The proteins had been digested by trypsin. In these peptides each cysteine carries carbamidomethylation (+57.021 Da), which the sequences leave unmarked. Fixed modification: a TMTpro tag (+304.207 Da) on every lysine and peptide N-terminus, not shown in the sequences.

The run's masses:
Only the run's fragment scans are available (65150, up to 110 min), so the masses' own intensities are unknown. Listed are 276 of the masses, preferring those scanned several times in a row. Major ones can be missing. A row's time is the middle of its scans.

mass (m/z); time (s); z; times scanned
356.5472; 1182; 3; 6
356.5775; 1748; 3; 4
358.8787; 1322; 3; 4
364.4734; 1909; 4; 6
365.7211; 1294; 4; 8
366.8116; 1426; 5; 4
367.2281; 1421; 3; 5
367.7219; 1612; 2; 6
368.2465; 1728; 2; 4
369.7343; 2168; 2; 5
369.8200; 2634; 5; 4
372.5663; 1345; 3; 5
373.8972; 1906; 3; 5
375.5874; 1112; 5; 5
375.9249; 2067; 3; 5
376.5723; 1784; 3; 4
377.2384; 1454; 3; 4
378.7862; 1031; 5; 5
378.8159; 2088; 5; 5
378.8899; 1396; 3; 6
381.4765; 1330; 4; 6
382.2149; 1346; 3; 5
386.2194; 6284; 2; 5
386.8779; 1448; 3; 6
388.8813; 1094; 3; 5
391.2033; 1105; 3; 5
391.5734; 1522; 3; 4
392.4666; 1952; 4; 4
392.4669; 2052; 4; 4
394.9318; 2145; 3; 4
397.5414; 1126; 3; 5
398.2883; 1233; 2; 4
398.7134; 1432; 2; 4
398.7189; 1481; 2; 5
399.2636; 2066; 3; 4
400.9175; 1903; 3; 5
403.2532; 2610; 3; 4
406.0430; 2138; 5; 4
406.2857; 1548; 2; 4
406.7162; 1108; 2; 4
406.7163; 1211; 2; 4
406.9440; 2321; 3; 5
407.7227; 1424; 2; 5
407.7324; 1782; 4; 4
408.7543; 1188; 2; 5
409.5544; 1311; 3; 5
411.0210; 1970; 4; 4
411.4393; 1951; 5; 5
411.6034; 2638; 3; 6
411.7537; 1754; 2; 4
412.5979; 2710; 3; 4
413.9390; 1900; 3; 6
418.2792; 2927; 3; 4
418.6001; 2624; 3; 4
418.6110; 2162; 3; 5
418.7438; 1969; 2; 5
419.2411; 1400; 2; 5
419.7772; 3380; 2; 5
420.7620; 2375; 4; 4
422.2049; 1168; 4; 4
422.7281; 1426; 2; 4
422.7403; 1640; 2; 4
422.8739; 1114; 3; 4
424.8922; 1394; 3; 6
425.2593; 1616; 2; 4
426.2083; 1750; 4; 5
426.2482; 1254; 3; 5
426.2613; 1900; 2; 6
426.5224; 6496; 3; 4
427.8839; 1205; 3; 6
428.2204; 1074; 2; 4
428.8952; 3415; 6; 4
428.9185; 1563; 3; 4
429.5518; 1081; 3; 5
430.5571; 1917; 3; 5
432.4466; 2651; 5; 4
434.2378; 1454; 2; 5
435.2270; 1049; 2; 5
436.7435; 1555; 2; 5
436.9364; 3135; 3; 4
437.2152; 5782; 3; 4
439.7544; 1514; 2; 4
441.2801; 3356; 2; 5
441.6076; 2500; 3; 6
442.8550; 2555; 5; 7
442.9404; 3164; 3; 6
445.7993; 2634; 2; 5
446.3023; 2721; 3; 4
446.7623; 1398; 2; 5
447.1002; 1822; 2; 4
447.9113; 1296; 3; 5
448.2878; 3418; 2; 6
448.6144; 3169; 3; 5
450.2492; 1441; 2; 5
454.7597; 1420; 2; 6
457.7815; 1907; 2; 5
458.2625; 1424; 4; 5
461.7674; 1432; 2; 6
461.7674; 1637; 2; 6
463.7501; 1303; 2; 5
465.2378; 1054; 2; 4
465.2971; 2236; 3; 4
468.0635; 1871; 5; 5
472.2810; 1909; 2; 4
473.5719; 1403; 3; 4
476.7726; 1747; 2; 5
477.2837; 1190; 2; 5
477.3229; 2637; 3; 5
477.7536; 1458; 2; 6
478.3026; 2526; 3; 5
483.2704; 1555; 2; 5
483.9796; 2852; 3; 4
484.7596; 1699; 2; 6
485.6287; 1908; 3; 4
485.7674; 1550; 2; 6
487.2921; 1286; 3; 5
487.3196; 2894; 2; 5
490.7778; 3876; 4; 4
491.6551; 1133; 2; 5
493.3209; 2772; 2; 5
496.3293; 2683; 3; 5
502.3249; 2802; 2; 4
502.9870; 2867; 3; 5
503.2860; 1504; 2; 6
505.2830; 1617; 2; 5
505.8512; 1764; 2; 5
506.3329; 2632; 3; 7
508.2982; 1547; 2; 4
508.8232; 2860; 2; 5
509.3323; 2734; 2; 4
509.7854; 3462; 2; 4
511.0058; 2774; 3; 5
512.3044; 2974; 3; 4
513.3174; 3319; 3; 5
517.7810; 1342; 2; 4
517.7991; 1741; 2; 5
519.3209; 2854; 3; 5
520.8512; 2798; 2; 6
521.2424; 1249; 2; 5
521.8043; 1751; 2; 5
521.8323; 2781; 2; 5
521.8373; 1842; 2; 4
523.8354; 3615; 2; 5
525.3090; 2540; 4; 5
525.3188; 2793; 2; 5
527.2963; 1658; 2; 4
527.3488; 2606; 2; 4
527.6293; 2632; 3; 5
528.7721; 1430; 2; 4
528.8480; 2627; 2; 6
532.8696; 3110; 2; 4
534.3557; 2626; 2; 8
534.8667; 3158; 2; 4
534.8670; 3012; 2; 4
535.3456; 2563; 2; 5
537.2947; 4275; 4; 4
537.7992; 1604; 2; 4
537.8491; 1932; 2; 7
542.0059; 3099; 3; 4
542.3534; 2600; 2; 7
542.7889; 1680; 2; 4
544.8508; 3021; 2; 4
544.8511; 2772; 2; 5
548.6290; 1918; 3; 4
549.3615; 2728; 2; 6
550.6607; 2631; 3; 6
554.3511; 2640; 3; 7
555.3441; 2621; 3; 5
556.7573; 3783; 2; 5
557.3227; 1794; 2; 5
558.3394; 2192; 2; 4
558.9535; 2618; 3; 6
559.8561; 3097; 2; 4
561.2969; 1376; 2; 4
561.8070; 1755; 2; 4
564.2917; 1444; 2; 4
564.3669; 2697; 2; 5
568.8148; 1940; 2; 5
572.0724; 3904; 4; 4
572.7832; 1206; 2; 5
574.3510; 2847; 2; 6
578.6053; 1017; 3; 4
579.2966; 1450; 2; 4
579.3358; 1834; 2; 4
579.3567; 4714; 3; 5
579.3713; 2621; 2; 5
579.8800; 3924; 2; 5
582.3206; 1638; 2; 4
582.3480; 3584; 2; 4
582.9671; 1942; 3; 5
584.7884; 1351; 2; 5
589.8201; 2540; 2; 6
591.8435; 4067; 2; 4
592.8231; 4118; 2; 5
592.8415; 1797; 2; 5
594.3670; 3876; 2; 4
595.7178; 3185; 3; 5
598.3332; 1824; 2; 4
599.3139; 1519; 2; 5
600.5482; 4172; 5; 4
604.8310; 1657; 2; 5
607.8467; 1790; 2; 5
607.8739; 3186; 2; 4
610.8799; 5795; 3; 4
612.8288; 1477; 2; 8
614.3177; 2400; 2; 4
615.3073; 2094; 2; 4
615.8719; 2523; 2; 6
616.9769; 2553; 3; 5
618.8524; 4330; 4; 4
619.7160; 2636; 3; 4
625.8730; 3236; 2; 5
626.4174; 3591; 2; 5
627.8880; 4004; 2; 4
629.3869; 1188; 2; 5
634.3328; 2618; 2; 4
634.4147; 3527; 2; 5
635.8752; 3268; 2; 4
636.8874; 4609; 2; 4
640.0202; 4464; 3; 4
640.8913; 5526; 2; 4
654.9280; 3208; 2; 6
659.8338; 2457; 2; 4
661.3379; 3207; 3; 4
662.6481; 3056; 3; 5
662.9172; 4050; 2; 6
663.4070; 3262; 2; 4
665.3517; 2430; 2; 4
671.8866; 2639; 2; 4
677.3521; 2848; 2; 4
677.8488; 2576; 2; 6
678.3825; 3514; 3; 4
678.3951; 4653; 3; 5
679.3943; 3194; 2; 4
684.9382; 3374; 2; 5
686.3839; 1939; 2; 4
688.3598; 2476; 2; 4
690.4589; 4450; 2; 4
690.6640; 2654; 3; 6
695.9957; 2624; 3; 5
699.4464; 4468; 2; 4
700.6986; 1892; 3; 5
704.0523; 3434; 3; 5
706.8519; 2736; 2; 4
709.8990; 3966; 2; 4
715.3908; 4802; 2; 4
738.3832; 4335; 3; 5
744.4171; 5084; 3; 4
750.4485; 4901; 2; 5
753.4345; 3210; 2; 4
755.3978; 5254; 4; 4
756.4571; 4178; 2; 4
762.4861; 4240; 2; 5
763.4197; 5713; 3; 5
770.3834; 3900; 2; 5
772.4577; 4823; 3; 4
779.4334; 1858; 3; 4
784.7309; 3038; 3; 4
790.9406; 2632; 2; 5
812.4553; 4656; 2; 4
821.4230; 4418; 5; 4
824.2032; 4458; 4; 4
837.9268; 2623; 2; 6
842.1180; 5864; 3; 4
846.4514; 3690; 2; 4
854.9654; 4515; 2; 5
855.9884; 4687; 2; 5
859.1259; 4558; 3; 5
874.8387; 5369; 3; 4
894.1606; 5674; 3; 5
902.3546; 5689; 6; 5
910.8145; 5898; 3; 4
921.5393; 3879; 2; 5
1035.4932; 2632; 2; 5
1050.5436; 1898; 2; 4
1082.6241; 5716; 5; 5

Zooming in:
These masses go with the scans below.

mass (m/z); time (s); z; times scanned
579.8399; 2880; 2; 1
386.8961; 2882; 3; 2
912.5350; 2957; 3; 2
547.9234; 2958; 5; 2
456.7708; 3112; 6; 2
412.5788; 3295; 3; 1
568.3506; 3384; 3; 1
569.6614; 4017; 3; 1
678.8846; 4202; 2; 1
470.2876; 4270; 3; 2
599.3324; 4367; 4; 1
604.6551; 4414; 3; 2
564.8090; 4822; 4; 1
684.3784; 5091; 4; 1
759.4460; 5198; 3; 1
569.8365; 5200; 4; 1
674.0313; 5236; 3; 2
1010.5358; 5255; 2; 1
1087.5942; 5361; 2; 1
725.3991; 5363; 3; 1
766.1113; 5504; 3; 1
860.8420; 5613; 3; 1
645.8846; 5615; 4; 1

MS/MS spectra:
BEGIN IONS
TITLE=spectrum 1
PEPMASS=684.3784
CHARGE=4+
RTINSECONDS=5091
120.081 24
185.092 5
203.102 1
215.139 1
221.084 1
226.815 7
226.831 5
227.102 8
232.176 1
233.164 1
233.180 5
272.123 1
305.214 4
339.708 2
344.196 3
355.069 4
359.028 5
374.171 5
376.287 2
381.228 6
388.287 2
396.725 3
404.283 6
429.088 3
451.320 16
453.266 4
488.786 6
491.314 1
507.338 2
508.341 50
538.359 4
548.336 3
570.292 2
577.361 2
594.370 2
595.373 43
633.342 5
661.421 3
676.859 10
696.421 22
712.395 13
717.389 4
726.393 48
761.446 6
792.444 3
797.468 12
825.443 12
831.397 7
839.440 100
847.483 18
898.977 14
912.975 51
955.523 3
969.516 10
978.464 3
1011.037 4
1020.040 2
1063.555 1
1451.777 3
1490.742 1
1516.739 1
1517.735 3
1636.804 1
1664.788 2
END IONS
Proposed sequence: VSGLADFRDSVPEFLTTSGK
ID confidence: 99%
Interpreted peaks: 120.081: imm(F); 185.092: int(TT-H2O); 203.102: int(TT); 215.139: int(LT); 227.102: int(PE); 305.214: tag ion; 339.708: y4-H2O^2+; 374.171: int(PEF); 376.287: a1; 404.283: b1; 451.320: y1; 491.314: b2; 508.341: y2; 548.336: b3; 577.361: y3-H2O; 595.373: y3; 633.342: b9^2+; 661.421: b4; 676.859: b10^2+; 696.421: y4; 717.389: b11-H2O^2+; 726.393: b11^2+; 797.468: y5; 839.440: b13^2+; 847.483: b6; 912.975: b14^2+; 969.516: b15^2+; 1011.037: b16-H2O^2+; 1020.040: b16^2+; 1451.777: b11

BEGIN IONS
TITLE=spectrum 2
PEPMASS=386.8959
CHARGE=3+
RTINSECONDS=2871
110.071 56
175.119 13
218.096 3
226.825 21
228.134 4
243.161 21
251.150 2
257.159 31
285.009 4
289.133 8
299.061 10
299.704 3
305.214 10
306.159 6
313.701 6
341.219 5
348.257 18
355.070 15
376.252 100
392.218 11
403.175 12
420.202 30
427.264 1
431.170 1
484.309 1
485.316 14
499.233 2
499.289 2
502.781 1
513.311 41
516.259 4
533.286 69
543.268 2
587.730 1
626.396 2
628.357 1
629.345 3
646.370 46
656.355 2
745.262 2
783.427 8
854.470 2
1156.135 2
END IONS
Proposed sequence: AHLLNMR
ID confidence: 99%
Interpreted peaks: 110.071: imm(H); 175.119: y1; 228.134: int(LN); 251.150: int(HL); 257.159: b2^2+; 289.133: y2-NH3; 305.214: tag ion; 306.159: y2; 313.701: b3^2+; 341.219: int(LLN); 348.257: a1; 376.252: b1; 392.218: y6^2+; 403.175: y3-NH3; 420.202: y3; 427.264: b5^2+; 485.316: a2; 513.311: b2; 516.259: y4-NH3; 533.286: y4; 626.396: b3; 629.345: y5-NH3; 646.370: y5; 783.427: y6

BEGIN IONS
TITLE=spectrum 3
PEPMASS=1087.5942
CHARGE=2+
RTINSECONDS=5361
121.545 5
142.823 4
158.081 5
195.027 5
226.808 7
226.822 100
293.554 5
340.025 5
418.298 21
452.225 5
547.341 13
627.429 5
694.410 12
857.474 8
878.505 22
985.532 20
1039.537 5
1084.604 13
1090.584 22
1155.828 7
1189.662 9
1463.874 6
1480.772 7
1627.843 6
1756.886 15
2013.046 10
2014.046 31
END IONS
Proposed sequence: LEFYQVPDLQYIVSR
ID confidence: 99%
Interpreted peaks: 418.298: b1; 547.341: b2; 694.410: b3; 857.474: b4; 878.505: y7; 985.532: b5; 1084.604: b6; 1090.584: y9; 1189.662: y10; 1480.772: y12; 1627.843: y13; 1756.886: y14

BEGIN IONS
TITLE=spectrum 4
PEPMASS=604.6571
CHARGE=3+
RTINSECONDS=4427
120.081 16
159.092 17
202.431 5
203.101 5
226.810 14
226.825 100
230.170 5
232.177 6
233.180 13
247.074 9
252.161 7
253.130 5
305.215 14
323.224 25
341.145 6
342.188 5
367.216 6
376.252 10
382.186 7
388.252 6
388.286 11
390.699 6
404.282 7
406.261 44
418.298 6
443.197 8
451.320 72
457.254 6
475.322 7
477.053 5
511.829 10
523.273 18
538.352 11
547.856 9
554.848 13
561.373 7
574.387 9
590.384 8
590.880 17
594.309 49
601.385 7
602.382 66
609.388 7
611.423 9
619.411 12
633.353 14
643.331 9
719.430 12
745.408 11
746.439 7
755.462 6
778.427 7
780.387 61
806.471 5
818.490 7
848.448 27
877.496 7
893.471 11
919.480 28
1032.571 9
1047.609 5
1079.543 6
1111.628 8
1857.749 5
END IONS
Proposed sequence: TPVMDALWANRPH
ID confidence: 99%
Interpreted peaks: 159.092: imm(W); 253.130: y2; 305.215: tag ion; 342.188: int(ANR); 382.186: y6-NH3^2+; 390.699: y6^2+; 406.261: b1; 443.197: int(PVMD); 475.322: a2; 523.273: y4; 574.387: a3; 594.309: y5; 602.382: b3; 780.387: y6; 848.448: b5; 893.471: y7; 919.480: b6; 1032.571: b7; 1079.543: y9

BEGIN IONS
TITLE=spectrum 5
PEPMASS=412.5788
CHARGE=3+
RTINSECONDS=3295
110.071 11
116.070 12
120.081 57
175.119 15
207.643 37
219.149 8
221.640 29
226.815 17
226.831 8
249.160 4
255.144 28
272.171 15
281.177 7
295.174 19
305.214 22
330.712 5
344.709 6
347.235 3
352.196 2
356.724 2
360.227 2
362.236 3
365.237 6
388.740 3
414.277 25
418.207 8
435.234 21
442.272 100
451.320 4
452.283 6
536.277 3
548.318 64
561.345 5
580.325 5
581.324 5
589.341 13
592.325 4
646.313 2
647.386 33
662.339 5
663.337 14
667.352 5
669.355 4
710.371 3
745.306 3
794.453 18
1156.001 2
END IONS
Proposed sequence: HFVIYPR
ID confidence: 99%
Interpreted peaks: 110.071: imm(H); 120.081: imm(F); 175.119: y1; 221.640: b1^2+; 255.144: y2-NH3; 272.171: y2; 295.174: b2^2+; 305.214: tag ion; 344.709: b3^2+; 360.227: int(FVI); 414.277: a1; 418.207: y3-NH3; 435.234: y3; 442.272: b1; 548.318: y4; 561.345: a2; 589.341: b2; 647.386: y5; 794.453: y6

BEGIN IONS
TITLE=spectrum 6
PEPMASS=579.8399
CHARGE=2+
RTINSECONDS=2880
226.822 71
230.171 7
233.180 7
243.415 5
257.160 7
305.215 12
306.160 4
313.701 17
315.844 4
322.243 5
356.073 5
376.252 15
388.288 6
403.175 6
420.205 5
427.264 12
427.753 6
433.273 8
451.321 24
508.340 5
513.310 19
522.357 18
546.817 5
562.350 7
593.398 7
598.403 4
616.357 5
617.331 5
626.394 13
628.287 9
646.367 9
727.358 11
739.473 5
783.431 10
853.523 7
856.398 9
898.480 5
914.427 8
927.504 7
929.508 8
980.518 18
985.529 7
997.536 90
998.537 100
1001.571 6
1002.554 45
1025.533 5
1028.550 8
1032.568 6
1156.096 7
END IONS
Same neutral mass as scan 2, at another charge and at about the same time. The peaks in common include that scan's b1, b2, b3, b5^2+, y2, y3, y5 and y6.
Proposed sequence: AHLLNMR
ID confidence: 99%
Interpreted peaks: 305.215: tag ion; 306.160: y2; 376.252: b1; 403.175: y3-NH3; 420.205: y3; 427.264: b5^2+; 513.310: b2; 598.403: a3; 626.394: b3; 646.367: y5; 739.473: b4; 783.431: y6; 853.523: b5

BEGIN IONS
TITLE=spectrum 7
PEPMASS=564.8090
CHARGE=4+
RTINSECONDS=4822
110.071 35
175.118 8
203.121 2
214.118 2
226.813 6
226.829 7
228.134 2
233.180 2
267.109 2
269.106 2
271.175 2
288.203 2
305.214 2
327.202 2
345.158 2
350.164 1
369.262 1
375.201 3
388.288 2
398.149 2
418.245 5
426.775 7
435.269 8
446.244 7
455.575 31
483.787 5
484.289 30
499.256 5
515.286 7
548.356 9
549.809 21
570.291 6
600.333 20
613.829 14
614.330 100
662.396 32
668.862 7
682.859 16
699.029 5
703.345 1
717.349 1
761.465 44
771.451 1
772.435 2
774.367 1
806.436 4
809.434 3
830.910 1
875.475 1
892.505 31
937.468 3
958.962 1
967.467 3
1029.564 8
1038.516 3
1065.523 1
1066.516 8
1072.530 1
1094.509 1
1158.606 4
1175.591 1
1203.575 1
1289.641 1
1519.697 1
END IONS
Proposed sequence: KDDMEHMVNIFIR
ID confidence: 99%
Interpreted peaks: 110.071: imm(H); 175.118: y1; 214.118: int(VN); 228.134: int(NI); 267.109: int(EH); 269.106: int(HM); 271.175: y2-NH3; 288.203: y2; 305.214: tag ion; 327.202: int(VNI); 345.158: int(MVN); 369.262: b1^2+; 375.201: int(NIF); 398.149: int(MEH); 418.245: y3-NH3; 426.775: b2^2+; 435.269: y3; 455.575: b6^3+; 484.289: b3^2+; 499.256: b7^3+; 515.286: y8^2+; 548.356: y4; 549.809: b4^2+; 570.291: b9^3+; 614.330: b5^2+; 662.396: y5; 682.859: b6^2+; 761.465: y6; 875.475: y7-NH3; 892.505: y7; 1029.564: y8; 1158.606: y9; 1289.641: y10; 1519.697: y12

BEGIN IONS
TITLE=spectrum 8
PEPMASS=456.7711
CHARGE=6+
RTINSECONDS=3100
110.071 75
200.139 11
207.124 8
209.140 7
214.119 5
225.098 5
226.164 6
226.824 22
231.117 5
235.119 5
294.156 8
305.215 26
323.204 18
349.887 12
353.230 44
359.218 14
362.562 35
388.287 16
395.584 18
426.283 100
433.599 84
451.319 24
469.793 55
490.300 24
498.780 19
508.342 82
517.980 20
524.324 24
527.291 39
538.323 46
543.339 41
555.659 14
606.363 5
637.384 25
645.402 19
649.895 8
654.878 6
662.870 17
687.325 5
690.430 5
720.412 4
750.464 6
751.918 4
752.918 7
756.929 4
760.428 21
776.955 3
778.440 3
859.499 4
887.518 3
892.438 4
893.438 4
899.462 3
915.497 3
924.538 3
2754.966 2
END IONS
Proposed sequence: NKPHVNIGTIGHVDHGK
ID confidence: 99%
Interpreted peaks: 110.071: imm(H); 207.124: int(PH-CO); 214.119: int(VN); 226.164: y1^2+; 235.119: int(PH); 294.156: int(GHV); 305.215: tag ion; 323.204: y3^2+; 362.562: b4^3+; 395.584: b5^3+; 426.283: b2^2+; 433.599: b6^3+; 451.319: y1; 490.300: b8^3+; 498.780: y6^2+; 508.342: y2; 527.291: y7^2+; 543.339: b4^2+; 645.402: y3; 649.895: b6^2+; 662.870: y10^2+; 760.428: y4; 776.955: b9-NH3^2+; 859.499: y5

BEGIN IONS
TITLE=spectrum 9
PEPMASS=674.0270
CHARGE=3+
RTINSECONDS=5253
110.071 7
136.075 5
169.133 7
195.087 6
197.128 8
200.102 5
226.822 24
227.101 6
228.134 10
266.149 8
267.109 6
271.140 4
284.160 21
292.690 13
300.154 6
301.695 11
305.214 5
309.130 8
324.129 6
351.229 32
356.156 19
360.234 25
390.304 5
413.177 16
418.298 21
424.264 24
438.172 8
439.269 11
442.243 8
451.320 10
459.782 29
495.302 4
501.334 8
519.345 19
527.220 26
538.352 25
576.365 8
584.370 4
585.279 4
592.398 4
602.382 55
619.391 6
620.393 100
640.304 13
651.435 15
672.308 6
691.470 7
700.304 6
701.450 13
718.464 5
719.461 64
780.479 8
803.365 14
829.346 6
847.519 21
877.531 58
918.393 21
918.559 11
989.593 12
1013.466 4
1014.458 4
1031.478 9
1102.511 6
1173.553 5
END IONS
Proposed sequence: ITTVQAAIDYINGHQ[+0.9840]A
ID confidence: 85%
Interpreted peaks: 110.071: imm(H); 136.075: imm(Y); 195.087: int(GH); 200.102: int(QA); 228.134: int(VQ); 267.109: int(HQ[+0.9840]); 271.140: int(QAA); 300.154: int(AID); 305.214: tag ion; 309.130: int(NGH); 324.129: int(GHQ[+0.9840]); 356.156: y3; 390.304: a1; 413.177: y4; 418.298: b1; 438.172: int(NGHQ[+0.9840]); 501.334: b2-H2O; 519.345: b2; 527.220: y5; 592.398: a3; 602.382: b3-H2O; 620.393: b3; 640.304: y6; 691.470: a4; 701.450: b4-H2O; 719.461: b4; 803.365: y7; 847.519: b5; 918.393: y8; 918.559: b6; 989.593: b7; 1013.466: y9-H2O; 1014.458: y9-NH3; 1031.478: y9; 1102.511: y10; 1173.553: y11

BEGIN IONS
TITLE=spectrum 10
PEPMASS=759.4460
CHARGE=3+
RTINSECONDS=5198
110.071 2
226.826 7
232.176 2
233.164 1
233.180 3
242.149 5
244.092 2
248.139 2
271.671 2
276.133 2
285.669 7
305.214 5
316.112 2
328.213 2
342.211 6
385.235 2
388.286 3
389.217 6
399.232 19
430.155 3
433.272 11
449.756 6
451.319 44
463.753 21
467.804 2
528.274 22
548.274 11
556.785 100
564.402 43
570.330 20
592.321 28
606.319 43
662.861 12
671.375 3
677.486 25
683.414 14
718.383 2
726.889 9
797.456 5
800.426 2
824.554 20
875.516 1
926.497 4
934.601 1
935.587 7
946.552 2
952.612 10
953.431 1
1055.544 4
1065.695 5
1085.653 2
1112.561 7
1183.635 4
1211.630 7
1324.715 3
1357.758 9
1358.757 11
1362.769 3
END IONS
Proposed sequence: QHLNEEGVIQFLLK
ID confidence: 99%
Interpreted peaks: 110.071: imm(H); 242.149: int(IQ); 244.092: int(NE); 248.139: int(QF-CO); 276.133: int(QF); 285.669: b2^2+; 305.214: tag ion; 316.112: int(EEG); 342.211: b3^2+; 389.217: int(IQF); 399.232: b4^2+; 430.155: int(NEEG); 433.272: b1; 451.319: y1; 463.753: b5^2+; 528.274: b6^2+; 548.274: b7-NH3^2+; 556.785: b7^2+; 564.402: y2; 570.330: b2; 606.319: b8^2+; 662.861: b9^2+; 677.486: y3; 683.414: b3; 718.383: b10-NH3^2+; 726.889: b10^2+; 797.456: b4; 800.426: b11^2+; 824.554: y4; 926.497: b5; 935.587: y5-NH3; 952.612: y5; 1055.544: b6; 1065.695: y6; 1112.561: b7; 1183.635: a8; 1211.630: b8; 1324.715: b9

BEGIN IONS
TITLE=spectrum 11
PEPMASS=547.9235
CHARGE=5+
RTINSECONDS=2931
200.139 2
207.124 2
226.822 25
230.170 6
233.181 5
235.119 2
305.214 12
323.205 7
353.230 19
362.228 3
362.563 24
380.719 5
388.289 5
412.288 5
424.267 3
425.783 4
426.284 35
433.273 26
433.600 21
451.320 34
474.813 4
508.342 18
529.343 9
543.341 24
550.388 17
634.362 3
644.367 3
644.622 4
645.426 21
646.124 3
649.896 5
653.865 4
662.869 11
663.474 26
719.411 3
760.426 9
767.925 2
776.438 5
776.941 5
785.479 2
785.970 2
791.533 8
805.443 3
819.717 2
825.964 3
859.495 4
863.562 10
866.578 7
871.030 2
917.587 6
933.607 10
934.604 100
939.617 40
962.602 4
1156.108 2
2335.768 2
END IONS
The same neutral mass as scan 8, in a different charge state, but 3 min earlier. Recurring here: scan 8's b6^2+, b6^3+, y1, y2, y3^2+, y4, y5 and y10^2+.
Proposed sequence: NKPHVNIGTIGHVDHGK
ID confidence: 99%
Interpreted peaks: 305.214: tag ion; 323.205: y3^2+; 362.563: b4^3+; 380.719: y4^2+; 426.284: b2^2+; 433.600: b6^3+; 451.320: y1; 474.813: b3^2+; 508.342: y2; 543.341: b4^2+; 634.362: y9^2+; 649.896: b6^2+; 653.865: y10-H2O^2+; 662.869: y10^2+; 719.411: y11^2+; 760.426: y4; 767.925: y12-NH3^2+; 776.438: y12^2+; 776.941: y12^2+ isotope; 785.479: b9^2+; 825.964: y13^2+; 859.495: y5

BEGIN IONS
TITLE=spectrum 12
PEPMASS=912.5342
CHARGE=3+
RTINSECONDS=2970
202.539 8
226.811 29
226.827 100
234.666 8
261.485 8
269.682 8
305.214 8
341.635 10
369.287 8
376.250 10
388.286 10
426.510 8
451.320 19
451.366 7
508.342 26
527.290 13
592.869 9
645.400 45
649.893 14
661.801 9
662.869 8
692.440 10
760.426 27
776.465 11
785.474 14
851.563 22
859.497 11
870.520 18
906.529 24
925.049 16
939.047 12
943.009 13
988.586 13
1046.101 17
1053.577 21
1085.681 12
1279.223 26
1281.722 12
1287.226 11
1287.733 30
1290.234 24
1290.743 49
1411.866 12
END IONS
The same neutral mass as scan 11, in a different charge state. Shared peaks include that scan's b6^2+, b9^2+, y1, y2, y4, y5 and y10^2+.
Proposed sequence: NKPHVNIGTIGHVDHGK
ID confidence: 99%
Interpreted peaks: 305.214: tag ion; 451.320: y1; 508.342: y2; 527.290: y7^2+; 592.869: b5^2+; 645.400: y3; 649.893: b6^2+; 662.869: y10^2+; 760.426: y4; 776.465: b9-H2O^2+; 785.474: b9^2+; 851.563: b2; 859.497: y5; 870.520: b11^2+; 906.529: prec-H2O^3+; 939.047: b12^2+; 943.009: y15^2+; 988.586: b13^2+; 1046.101: b14^2+; 1053.577: y7; 1085.681: b4; 1411.866: b7

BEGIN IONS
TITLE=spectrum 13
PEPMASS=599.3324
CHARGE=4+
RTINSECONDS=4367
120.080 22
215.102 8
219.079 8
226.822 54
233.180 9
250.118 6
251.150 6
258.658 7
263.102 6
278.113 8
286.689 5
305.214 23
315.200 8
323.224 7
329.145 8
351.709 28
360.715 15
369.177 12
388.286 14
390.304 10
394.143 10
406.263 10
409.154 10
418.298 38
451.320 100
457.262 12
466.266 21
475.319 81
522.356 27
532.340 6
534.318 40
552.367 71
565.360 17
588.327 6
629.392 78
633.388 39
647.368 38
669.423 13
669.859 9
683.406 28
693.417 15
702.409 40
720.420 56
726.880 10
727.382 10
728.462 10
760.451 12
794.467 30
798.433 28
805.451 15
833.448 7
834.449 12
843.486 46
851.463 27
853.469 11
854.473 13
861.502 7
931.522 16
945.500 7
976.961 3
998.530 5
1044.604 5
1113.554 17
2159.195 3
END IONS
Proposed sequence: LGPGVDVNYMLHTQNK
ID confidence: 99%
Interpreted peaks: 215.102: int(VD); 250.118: int(NY-CO); 251.150: int(LH); 278.113: int(NY); 305.214: tag ion; 329.145: int(DVN); 369.177: int(PGVD); 390.304: a1; 409.154: int(NYM); 418.298: b1; 451.320: y1; 457.262: y5-H2O^2+; 466.266: y5^2+; 475.319: b2; 565.360: y2; 588.327: y7^2+; 629.392: b4; 669.859: y8^2+; 693.417: y3; 726.880: y9^2+; 727.382: y9^2+ isotope; 728.462: b5; 794.467: y4; 843.486: b6; 931.522: y5; 1044.604: y6
Probable second peptide in the scan: TQVSMFDMTK [z=3] - 534.318: b2; 552.367: y2; 633.388: b3; 683.406: y3; 720.420: b4; 798.433: y4; 851.463: b5; 945.500: y5; 998.530: b6; 1113.554: b7

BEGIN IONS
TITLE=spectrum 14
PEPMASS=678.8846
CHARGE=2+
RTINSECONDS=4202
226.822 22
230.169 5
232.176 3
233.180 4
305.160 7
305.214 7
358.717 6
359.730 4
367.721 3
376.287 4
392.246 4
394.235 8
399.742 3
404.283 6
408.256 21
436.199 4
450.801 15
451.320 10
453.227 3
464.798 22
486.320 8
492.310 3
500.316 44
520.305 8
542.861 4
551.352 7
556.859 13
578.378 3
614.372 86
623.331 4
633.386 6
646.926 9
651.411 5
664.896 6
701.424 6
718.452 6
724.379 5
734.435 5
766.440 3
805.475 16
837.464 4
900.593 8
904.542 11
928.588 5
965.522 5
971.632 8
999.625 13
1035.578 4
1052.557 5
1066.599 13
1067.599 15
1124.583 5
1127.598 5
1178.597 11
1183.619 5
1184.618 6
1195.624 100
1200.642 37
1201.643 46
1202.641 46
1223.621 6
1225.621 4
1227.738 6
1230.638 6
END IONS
Proposed sequence: SQITAVMFR
ID confidence: 90%
Interpreted peaks: 305.160: y2-NH3; 305.214: tag ion; 392.246: b1; 436.199: y3-NH3; 453.227: y3; 492.310: a2; 520.305: b2; 623.331: y5; 633.386: b3; 724.379: y6; 734.435: b4; 805.475: b5; 837.464: y7; 904.542: b6; 965.522: y8; 1035.578: b7

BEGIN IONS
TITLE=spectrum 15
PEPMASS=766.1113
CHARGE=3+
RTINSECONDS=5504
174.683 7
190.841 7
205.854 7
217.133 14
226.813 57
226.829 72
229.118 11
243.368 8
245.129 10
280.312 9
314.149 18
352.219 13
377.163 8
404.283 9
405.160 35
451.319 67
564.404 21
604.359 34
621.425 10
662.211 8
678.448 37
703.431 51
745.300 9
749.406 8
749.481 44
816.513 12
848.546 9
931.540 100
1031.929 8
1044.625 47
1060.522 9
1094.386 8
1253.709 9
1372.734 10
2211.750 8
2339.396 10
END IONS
Proposed sequence: VAEVIDIPFCVAGGIK
ID confidence: 99%
Interpreted peaks: 217.133: int(PF-CO); 229.118: int(EV); 245.129: int(PF); 404.283: b1; 405.160: int(PFC); 451.319: y1; 564.404: y2; 604.359: b3; 621.425: y3; 678.448: y4; 703.431: b4; 749.481: y5; 816.513: b5; 848.546: y6; 931.540: b6; 1044.625: b7

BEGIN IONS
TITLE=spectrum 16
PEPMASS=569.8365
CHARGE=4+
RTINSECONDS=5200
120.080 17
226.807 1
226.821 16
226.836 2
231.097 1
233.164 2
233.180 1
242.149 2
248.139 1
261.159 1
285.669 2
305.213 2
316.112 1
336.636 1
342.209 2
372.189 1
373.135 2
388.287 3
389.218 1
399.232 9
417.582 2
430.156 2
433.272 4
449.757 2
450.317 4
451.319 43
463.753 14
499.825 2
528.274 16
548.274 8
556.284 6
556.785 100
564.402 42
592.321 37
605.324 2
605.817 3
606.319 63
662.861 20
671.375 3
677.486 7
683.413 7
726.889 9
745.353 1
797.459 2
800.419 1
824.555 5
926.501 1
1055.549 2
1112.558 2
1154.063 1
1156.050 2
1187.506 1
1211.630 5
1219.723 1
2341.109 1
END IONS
The same neutral mass as scan 10, at another charge and at about the same time. The peaks in common include scan 10's b8^2+, b9^2+, b10^2+, b11^2+, y1, y2, y3 and y4.
Proposed sequence: QHLNEEGVIQFLLK
ID confidence: 99%
Interpreted peaks: 120.080: imm(F); 233.164: int(FL-CO); 242.149: int(IQ); 261.159: int(FL); 285.669: b2^2+; 305.213: tag ion; 316.112: int(EEG); 342.209: b3^2+; 373.135: int(NEE); 389.218: int(IQF); 399.232: b4^2+; 430.156: int(NEEG); 433.272: b1; 451.319: y1; 463.753: b5^2+; 528.274: b6^2+; 548.274: b7-NH3^2+; 556.785: b7^2+; 564.402: y2; 606.319: b8^2+; 662.861: b9^2+; 677.486: y3; 683.413: b3; 726.889: b10^2+; 797.459: b4; 800.419: b11^2+; 824.555: y4; 926.501: b5; 1055.549: b6; 1112.558: b7; 1211.630: b8

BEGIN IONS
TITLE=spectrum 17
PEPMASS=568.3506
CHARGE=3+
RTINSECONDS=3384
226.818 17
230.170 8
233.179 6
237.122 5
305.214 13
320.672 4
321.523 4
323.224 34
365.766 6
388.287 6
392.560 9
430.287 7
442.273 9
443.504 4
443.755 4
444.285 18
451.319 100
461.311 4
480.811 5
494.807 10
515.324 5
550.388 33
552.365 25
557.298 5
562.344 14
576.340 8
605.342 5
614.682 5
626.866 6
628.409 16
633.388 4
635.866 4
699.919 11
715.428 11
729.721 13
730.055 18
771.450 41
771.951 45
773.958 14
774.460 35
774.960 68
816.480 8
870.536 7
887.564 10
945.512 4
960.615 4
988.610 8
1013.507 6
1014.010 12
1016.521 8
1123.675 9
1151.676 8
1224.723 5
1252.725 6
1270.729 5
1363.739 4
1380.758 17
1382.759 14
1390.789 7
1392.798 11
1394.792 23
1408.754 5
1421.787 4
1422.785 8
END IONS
Proposed sequence: RAILETYTK
ID confidence: 99%
Interpreted peaks: 305.214: tag ion; 323.224: b3^2+; 444.285: b5^2+; 451.319: y1; 461.311: b1; 494.807: b6^2+; 515.324: b2-NH3; 552.365: y2; 562.344: prec-H2O^3+; 576.340: b7^2+; 626.866: b8^2+; 628.409: b3-NH3; 715.428: y3; 816.480: y4; 870.536: b5-NH3; 887.564: b5; 945.512: y5; 960.615: a6; 988.610: b6; 1123.675: a7; 1151.676: b7; 1224.723: y8-H2O; 1252.725: b8

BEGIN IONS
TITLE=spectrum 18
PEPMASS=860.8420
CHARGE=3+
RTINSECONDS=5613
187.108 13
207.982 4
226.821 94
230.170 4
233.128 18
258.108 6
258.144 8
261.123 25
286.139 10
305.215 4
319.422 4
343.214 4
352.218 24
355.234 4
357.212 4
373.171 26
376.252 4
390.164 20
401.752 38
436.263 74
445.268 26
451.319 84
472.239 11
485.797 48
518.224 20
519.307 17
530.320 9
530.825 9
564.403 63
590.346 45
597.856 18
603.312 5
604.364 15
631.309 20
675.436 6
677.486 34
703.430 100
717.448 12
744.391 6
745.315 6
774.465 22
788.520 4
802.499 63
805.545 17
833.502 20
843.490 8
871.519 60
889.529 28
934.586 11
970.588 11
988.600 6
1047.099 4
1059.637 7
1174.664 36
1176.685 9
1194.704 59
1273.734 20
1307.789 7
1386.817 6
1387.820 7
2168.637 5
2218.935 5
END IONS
Proposed sequence: VDAIVSVADVIPYEQLIK
ID confidence: 99%
Interpreted peaks: 187.108: int(VS); 233.128: int(PY-CO); 258.108: int(EQ); 258.144: int(SVA); 261.123: int(PY); 286.139: int(VAD); 305.215: tag ion; 355.234: int(QLI); 357.212: int(VSVA); 373.171: int(SVAD); 390.164: int(PYE); 451.319: y1; 518.224: int(PYEQ); 519.307: b2; 564.403: y2; 590.346: b3; 597.856: y7^2+; 631.309: int(PYEQL); 675.436: a4; 677.486: y3; 703.430: b4; 744.391: int(PYEQLI); 788.520: y4-NH3; 802.499: b5; 805.545: y4; 871.519: b6-H2O; 889.529: b6; 934.586: y5; 970.588: b7-H2O; 988.600: b7; 1059.637: b8; 1174.664: b9; 1176.685: y7-H2O; 1194.704: y7; 1273.734: b10; 1307.789: y8; 1386.817: b11; 1387.820: b11 isotope

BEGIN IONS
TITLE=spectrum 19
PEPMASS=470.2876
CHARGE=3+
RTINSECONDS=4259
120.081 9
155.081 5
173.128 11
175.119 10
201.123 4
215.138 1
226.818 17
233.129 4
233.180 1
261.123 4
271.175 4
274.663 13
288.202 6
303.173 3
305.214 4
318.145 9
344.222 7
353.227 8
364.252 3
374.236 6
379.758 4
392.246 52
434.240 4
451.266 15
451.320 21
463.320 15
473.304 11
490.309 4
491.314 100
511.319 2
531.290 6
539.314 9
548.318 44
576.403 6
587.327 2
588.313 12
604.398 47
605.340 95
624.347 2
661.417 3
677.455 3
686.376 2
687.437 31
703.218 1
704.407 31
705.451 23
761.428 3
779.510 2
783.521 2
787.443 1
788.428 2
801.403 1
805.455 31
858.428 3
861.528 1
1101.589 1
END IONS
Proposed sequence: SVITVGPYLR
ID confidence: 99%
Interpreted peaks: 155.081: int(GP); 173.128: int(TV-CO); 175.119: y1; 201.123: int(TV); 215.138: int(IT); 233.129: int(PY-CO); 261.123: int(PY); 271.175: y2-NH3; 274.663: y4^2+; 288.202: y2; 303.173: y5^2+; 305.214: tag ion; 318.145: int(GPY); 364.252: a1; 392.246: b1; 434.240: y3-NH3; 451.266: y3; 463.320: a2; 473.304: b2-H2O; 491.314: b2; 531.290: y4-NH3; 548.318: y4; 576.403: a3; 588.313: y5-NH3; 604.398: b3; 605.340: y5; 677.455: a4; 687.437: b4-H2O; 704.407: y6; 705.451: b4; 787.443: y7-H2O; 788.428: y7-NH3; 805.455: y7; 861.528: b6

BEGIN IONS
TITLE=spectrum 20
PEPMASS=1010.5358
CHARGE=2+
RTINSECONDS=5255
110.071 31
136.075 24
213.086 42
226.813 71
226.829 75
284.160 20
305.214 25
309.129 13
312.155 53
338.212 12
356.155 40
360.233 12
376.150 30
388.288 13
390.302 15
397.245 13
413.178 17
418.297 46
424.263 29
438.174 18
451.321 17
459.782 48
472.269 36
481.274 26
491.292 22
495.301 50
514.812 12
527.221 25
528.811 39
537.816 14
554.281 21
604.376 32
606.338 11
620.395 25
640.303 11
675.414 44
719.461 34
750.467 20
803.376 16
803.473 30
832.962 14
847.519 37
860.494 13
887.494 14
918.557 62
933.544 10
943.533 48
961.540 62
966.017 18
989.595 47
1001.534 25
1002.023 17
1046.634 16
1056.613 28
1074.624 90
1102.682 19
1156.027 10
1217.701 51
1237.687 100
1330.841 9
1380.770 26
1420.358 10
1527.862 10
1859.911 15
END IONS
Same neutral mass as scan 9, in a different charge state and at about the same time. Shared peaks include that scan's b5, b6, b7, y3, y4, y5, y6 and y7.
Proposed sequence: ITTVQAAIDYINGHQ[+0.9840]A
ID confidence: 98%
Interpreted peaks: 110.071: imm(H); 136.075: imm(Y); 305.214: tag ion; 309.129: int(NGH); 356.155: y3; 390.302: a1; 413.178: y4; 418.297: b1; 438.174: int(NGHQ[+0.9840]); 527.221: y5; 620.395: b3; 640.303: y6; 719.461: b4; 803.376: y7; 847.519: b5; 918.557: b6; 966.017: b15^2+; 989.595: b7; 1001.534: prec-H2O^2+; 1002.023: prec-NH3^2+; 1102.682: b8; 1217.701: b9; 1380.770: b10

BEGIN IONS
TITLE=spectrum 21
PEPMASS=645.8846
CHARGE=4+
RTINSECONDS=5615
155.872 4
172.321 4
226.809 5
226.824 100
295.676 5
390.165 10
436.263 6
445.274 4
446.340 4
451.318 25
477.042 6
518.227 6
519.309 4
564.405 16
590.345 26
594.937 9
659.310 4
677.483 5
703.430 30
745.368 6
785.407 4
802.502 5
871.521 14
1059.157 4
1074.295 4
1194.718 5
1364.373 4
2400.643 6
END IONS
Same neutral mass as scan 18, in a different charge state and at about the same time. Shared peaks include that scan's b2, b3, b4, b5, y1, y2, y3 and y7.
Proposed sequence: VDAIVSVADVIPYEQLIK
ID confidence: 90%
Interpreted peaks: 390.165: int(PYE); 451.318: y1; 518.227: int(PYEQ); 519.309: b2; 564.405: y2; 590.345: b3; 677.483: y3; 703.430: b4; 802.502: b5; 871.521: b6-H2O; 1194.718: y7

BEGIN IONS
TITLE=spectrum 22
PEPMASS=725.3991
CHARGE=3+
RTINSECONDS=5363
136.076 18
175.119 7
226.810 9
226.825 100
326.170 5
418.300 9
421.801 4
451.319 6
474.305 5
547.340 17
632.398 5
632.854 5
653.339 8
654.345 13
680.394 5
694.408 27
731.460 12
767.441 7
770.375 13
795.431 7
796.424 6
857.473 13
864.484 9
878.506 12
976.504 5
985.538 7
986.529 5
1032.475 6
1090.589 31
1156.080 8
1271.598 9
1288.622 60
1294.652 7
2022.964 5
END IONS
Same neutral mass as scan 3, in a different charge state and at about the same time. The peaks in common include scan 3's b1, b2, b3, b4, b5, y7 and y9.
Proposed sequence: LEFYQVPDLQYIVSR
ID confidence: 99%
Interpreted peaks: 136.076: imm(Y); 175.119: y1; 326.170: int(PDL); 418.300: b1; 474.305: y4; 547.340: b2; 694.408: b3; 857.473: b4; 878.506: y7; 976.504: y8-NH3; 985.538: b5; 1090.589: y9

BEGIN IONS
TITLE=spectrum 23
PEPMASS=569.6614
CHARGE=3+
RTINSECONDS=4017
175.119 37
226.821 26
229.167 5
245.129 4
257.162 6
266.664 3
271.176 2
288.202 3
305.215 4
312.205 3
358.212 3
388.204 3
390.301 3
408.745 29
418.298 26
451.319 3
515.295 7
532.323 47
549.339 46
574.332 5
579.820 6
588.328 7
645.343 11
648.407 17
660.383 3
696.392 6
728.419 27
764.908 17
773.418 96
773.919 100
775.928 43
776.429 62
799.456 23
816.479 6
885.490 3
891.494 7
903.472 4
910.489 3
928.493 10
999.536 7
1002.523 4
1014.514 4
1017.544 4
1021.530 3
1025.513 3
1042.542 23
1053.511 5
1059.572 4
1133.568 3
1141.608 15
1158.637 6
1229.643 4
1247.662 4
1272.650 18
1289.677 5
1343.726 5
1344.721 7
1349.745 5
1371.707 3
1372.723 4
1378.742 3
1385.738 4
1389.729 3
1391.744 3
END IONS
Proposed sequence: LMVNEAGRPFLR
ID confidence: 99%
Interpreted peaks: 175.119: y1; 245.129: int(PF); 266.664: y4^2+; 271.176: y2-NH3; 288.202: y2; 305.215: tag ion; 358.212: int(PFL); 390.301: a1; 408.745: y7^2+; 418.298: b1; 515.295: y4-NH3; 532.323: y4; 549.339: b2; 579.820: y10^2+; 588.328: b8^2+; 645.343: y11^2+; 648.407: b3; 728.419: y6-NH3; 799.456: y7-NH3; 816.479: y7; 891.494: b5; 928.493: y8-NH3; 1002.523: b7-NH3; 1042.542: y9-NH3; 1059.572: y9; 1141.608: y10-NH3; 1158.637: y10; 1272.650: y11-NH3; 1289.677: y11

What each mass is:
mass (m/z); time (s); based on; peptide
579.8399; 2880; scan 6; AHLLNMR
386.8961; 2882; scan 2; AHLLNMR
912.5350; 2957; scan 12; NKPHVNIGTIGHVDHGK
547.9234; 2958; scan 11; NKPHVNIGTIGHVDHGK
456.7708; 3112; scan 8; NKPHVNIGTIGHVDHGK
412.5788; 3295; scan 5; HFVIYPR
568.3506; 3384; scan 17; RAILETYTK
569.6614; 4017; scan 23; LMVNEAGRPFLR
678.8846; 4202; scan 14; SQITAVMFR
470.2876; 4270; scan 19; SVITVGPYLR
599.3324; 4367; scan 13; LGPGVDVNYMLHTQNK
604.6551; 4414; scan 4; TPVMDALWANRPH
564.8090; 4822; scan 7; KDDMEHMVNIFIR
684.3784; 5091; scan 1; VSGLADFRDSVPEFLTTSGK
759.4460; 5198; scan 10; QHLNEEGVIQFLLK
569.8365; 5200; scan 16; QHLNEEGVIQFLLK
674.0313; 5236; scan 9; ITTVQAAIDYINGHQ[+0.9840]A
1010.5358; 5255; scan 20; ITTVQAAIDYINGHQ[+0.9840]A
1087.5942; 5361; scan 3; LEFYQVPDLQYIVSR
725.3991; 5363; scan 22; LEFYQVPDLQYIVSR
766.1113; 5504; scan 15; VAEVIDIPFCVAGGIK
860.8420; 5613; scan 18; VDAIVSVADVIPYEQLIK
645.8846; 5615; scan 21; VDAIVSVADVIPYEQLIK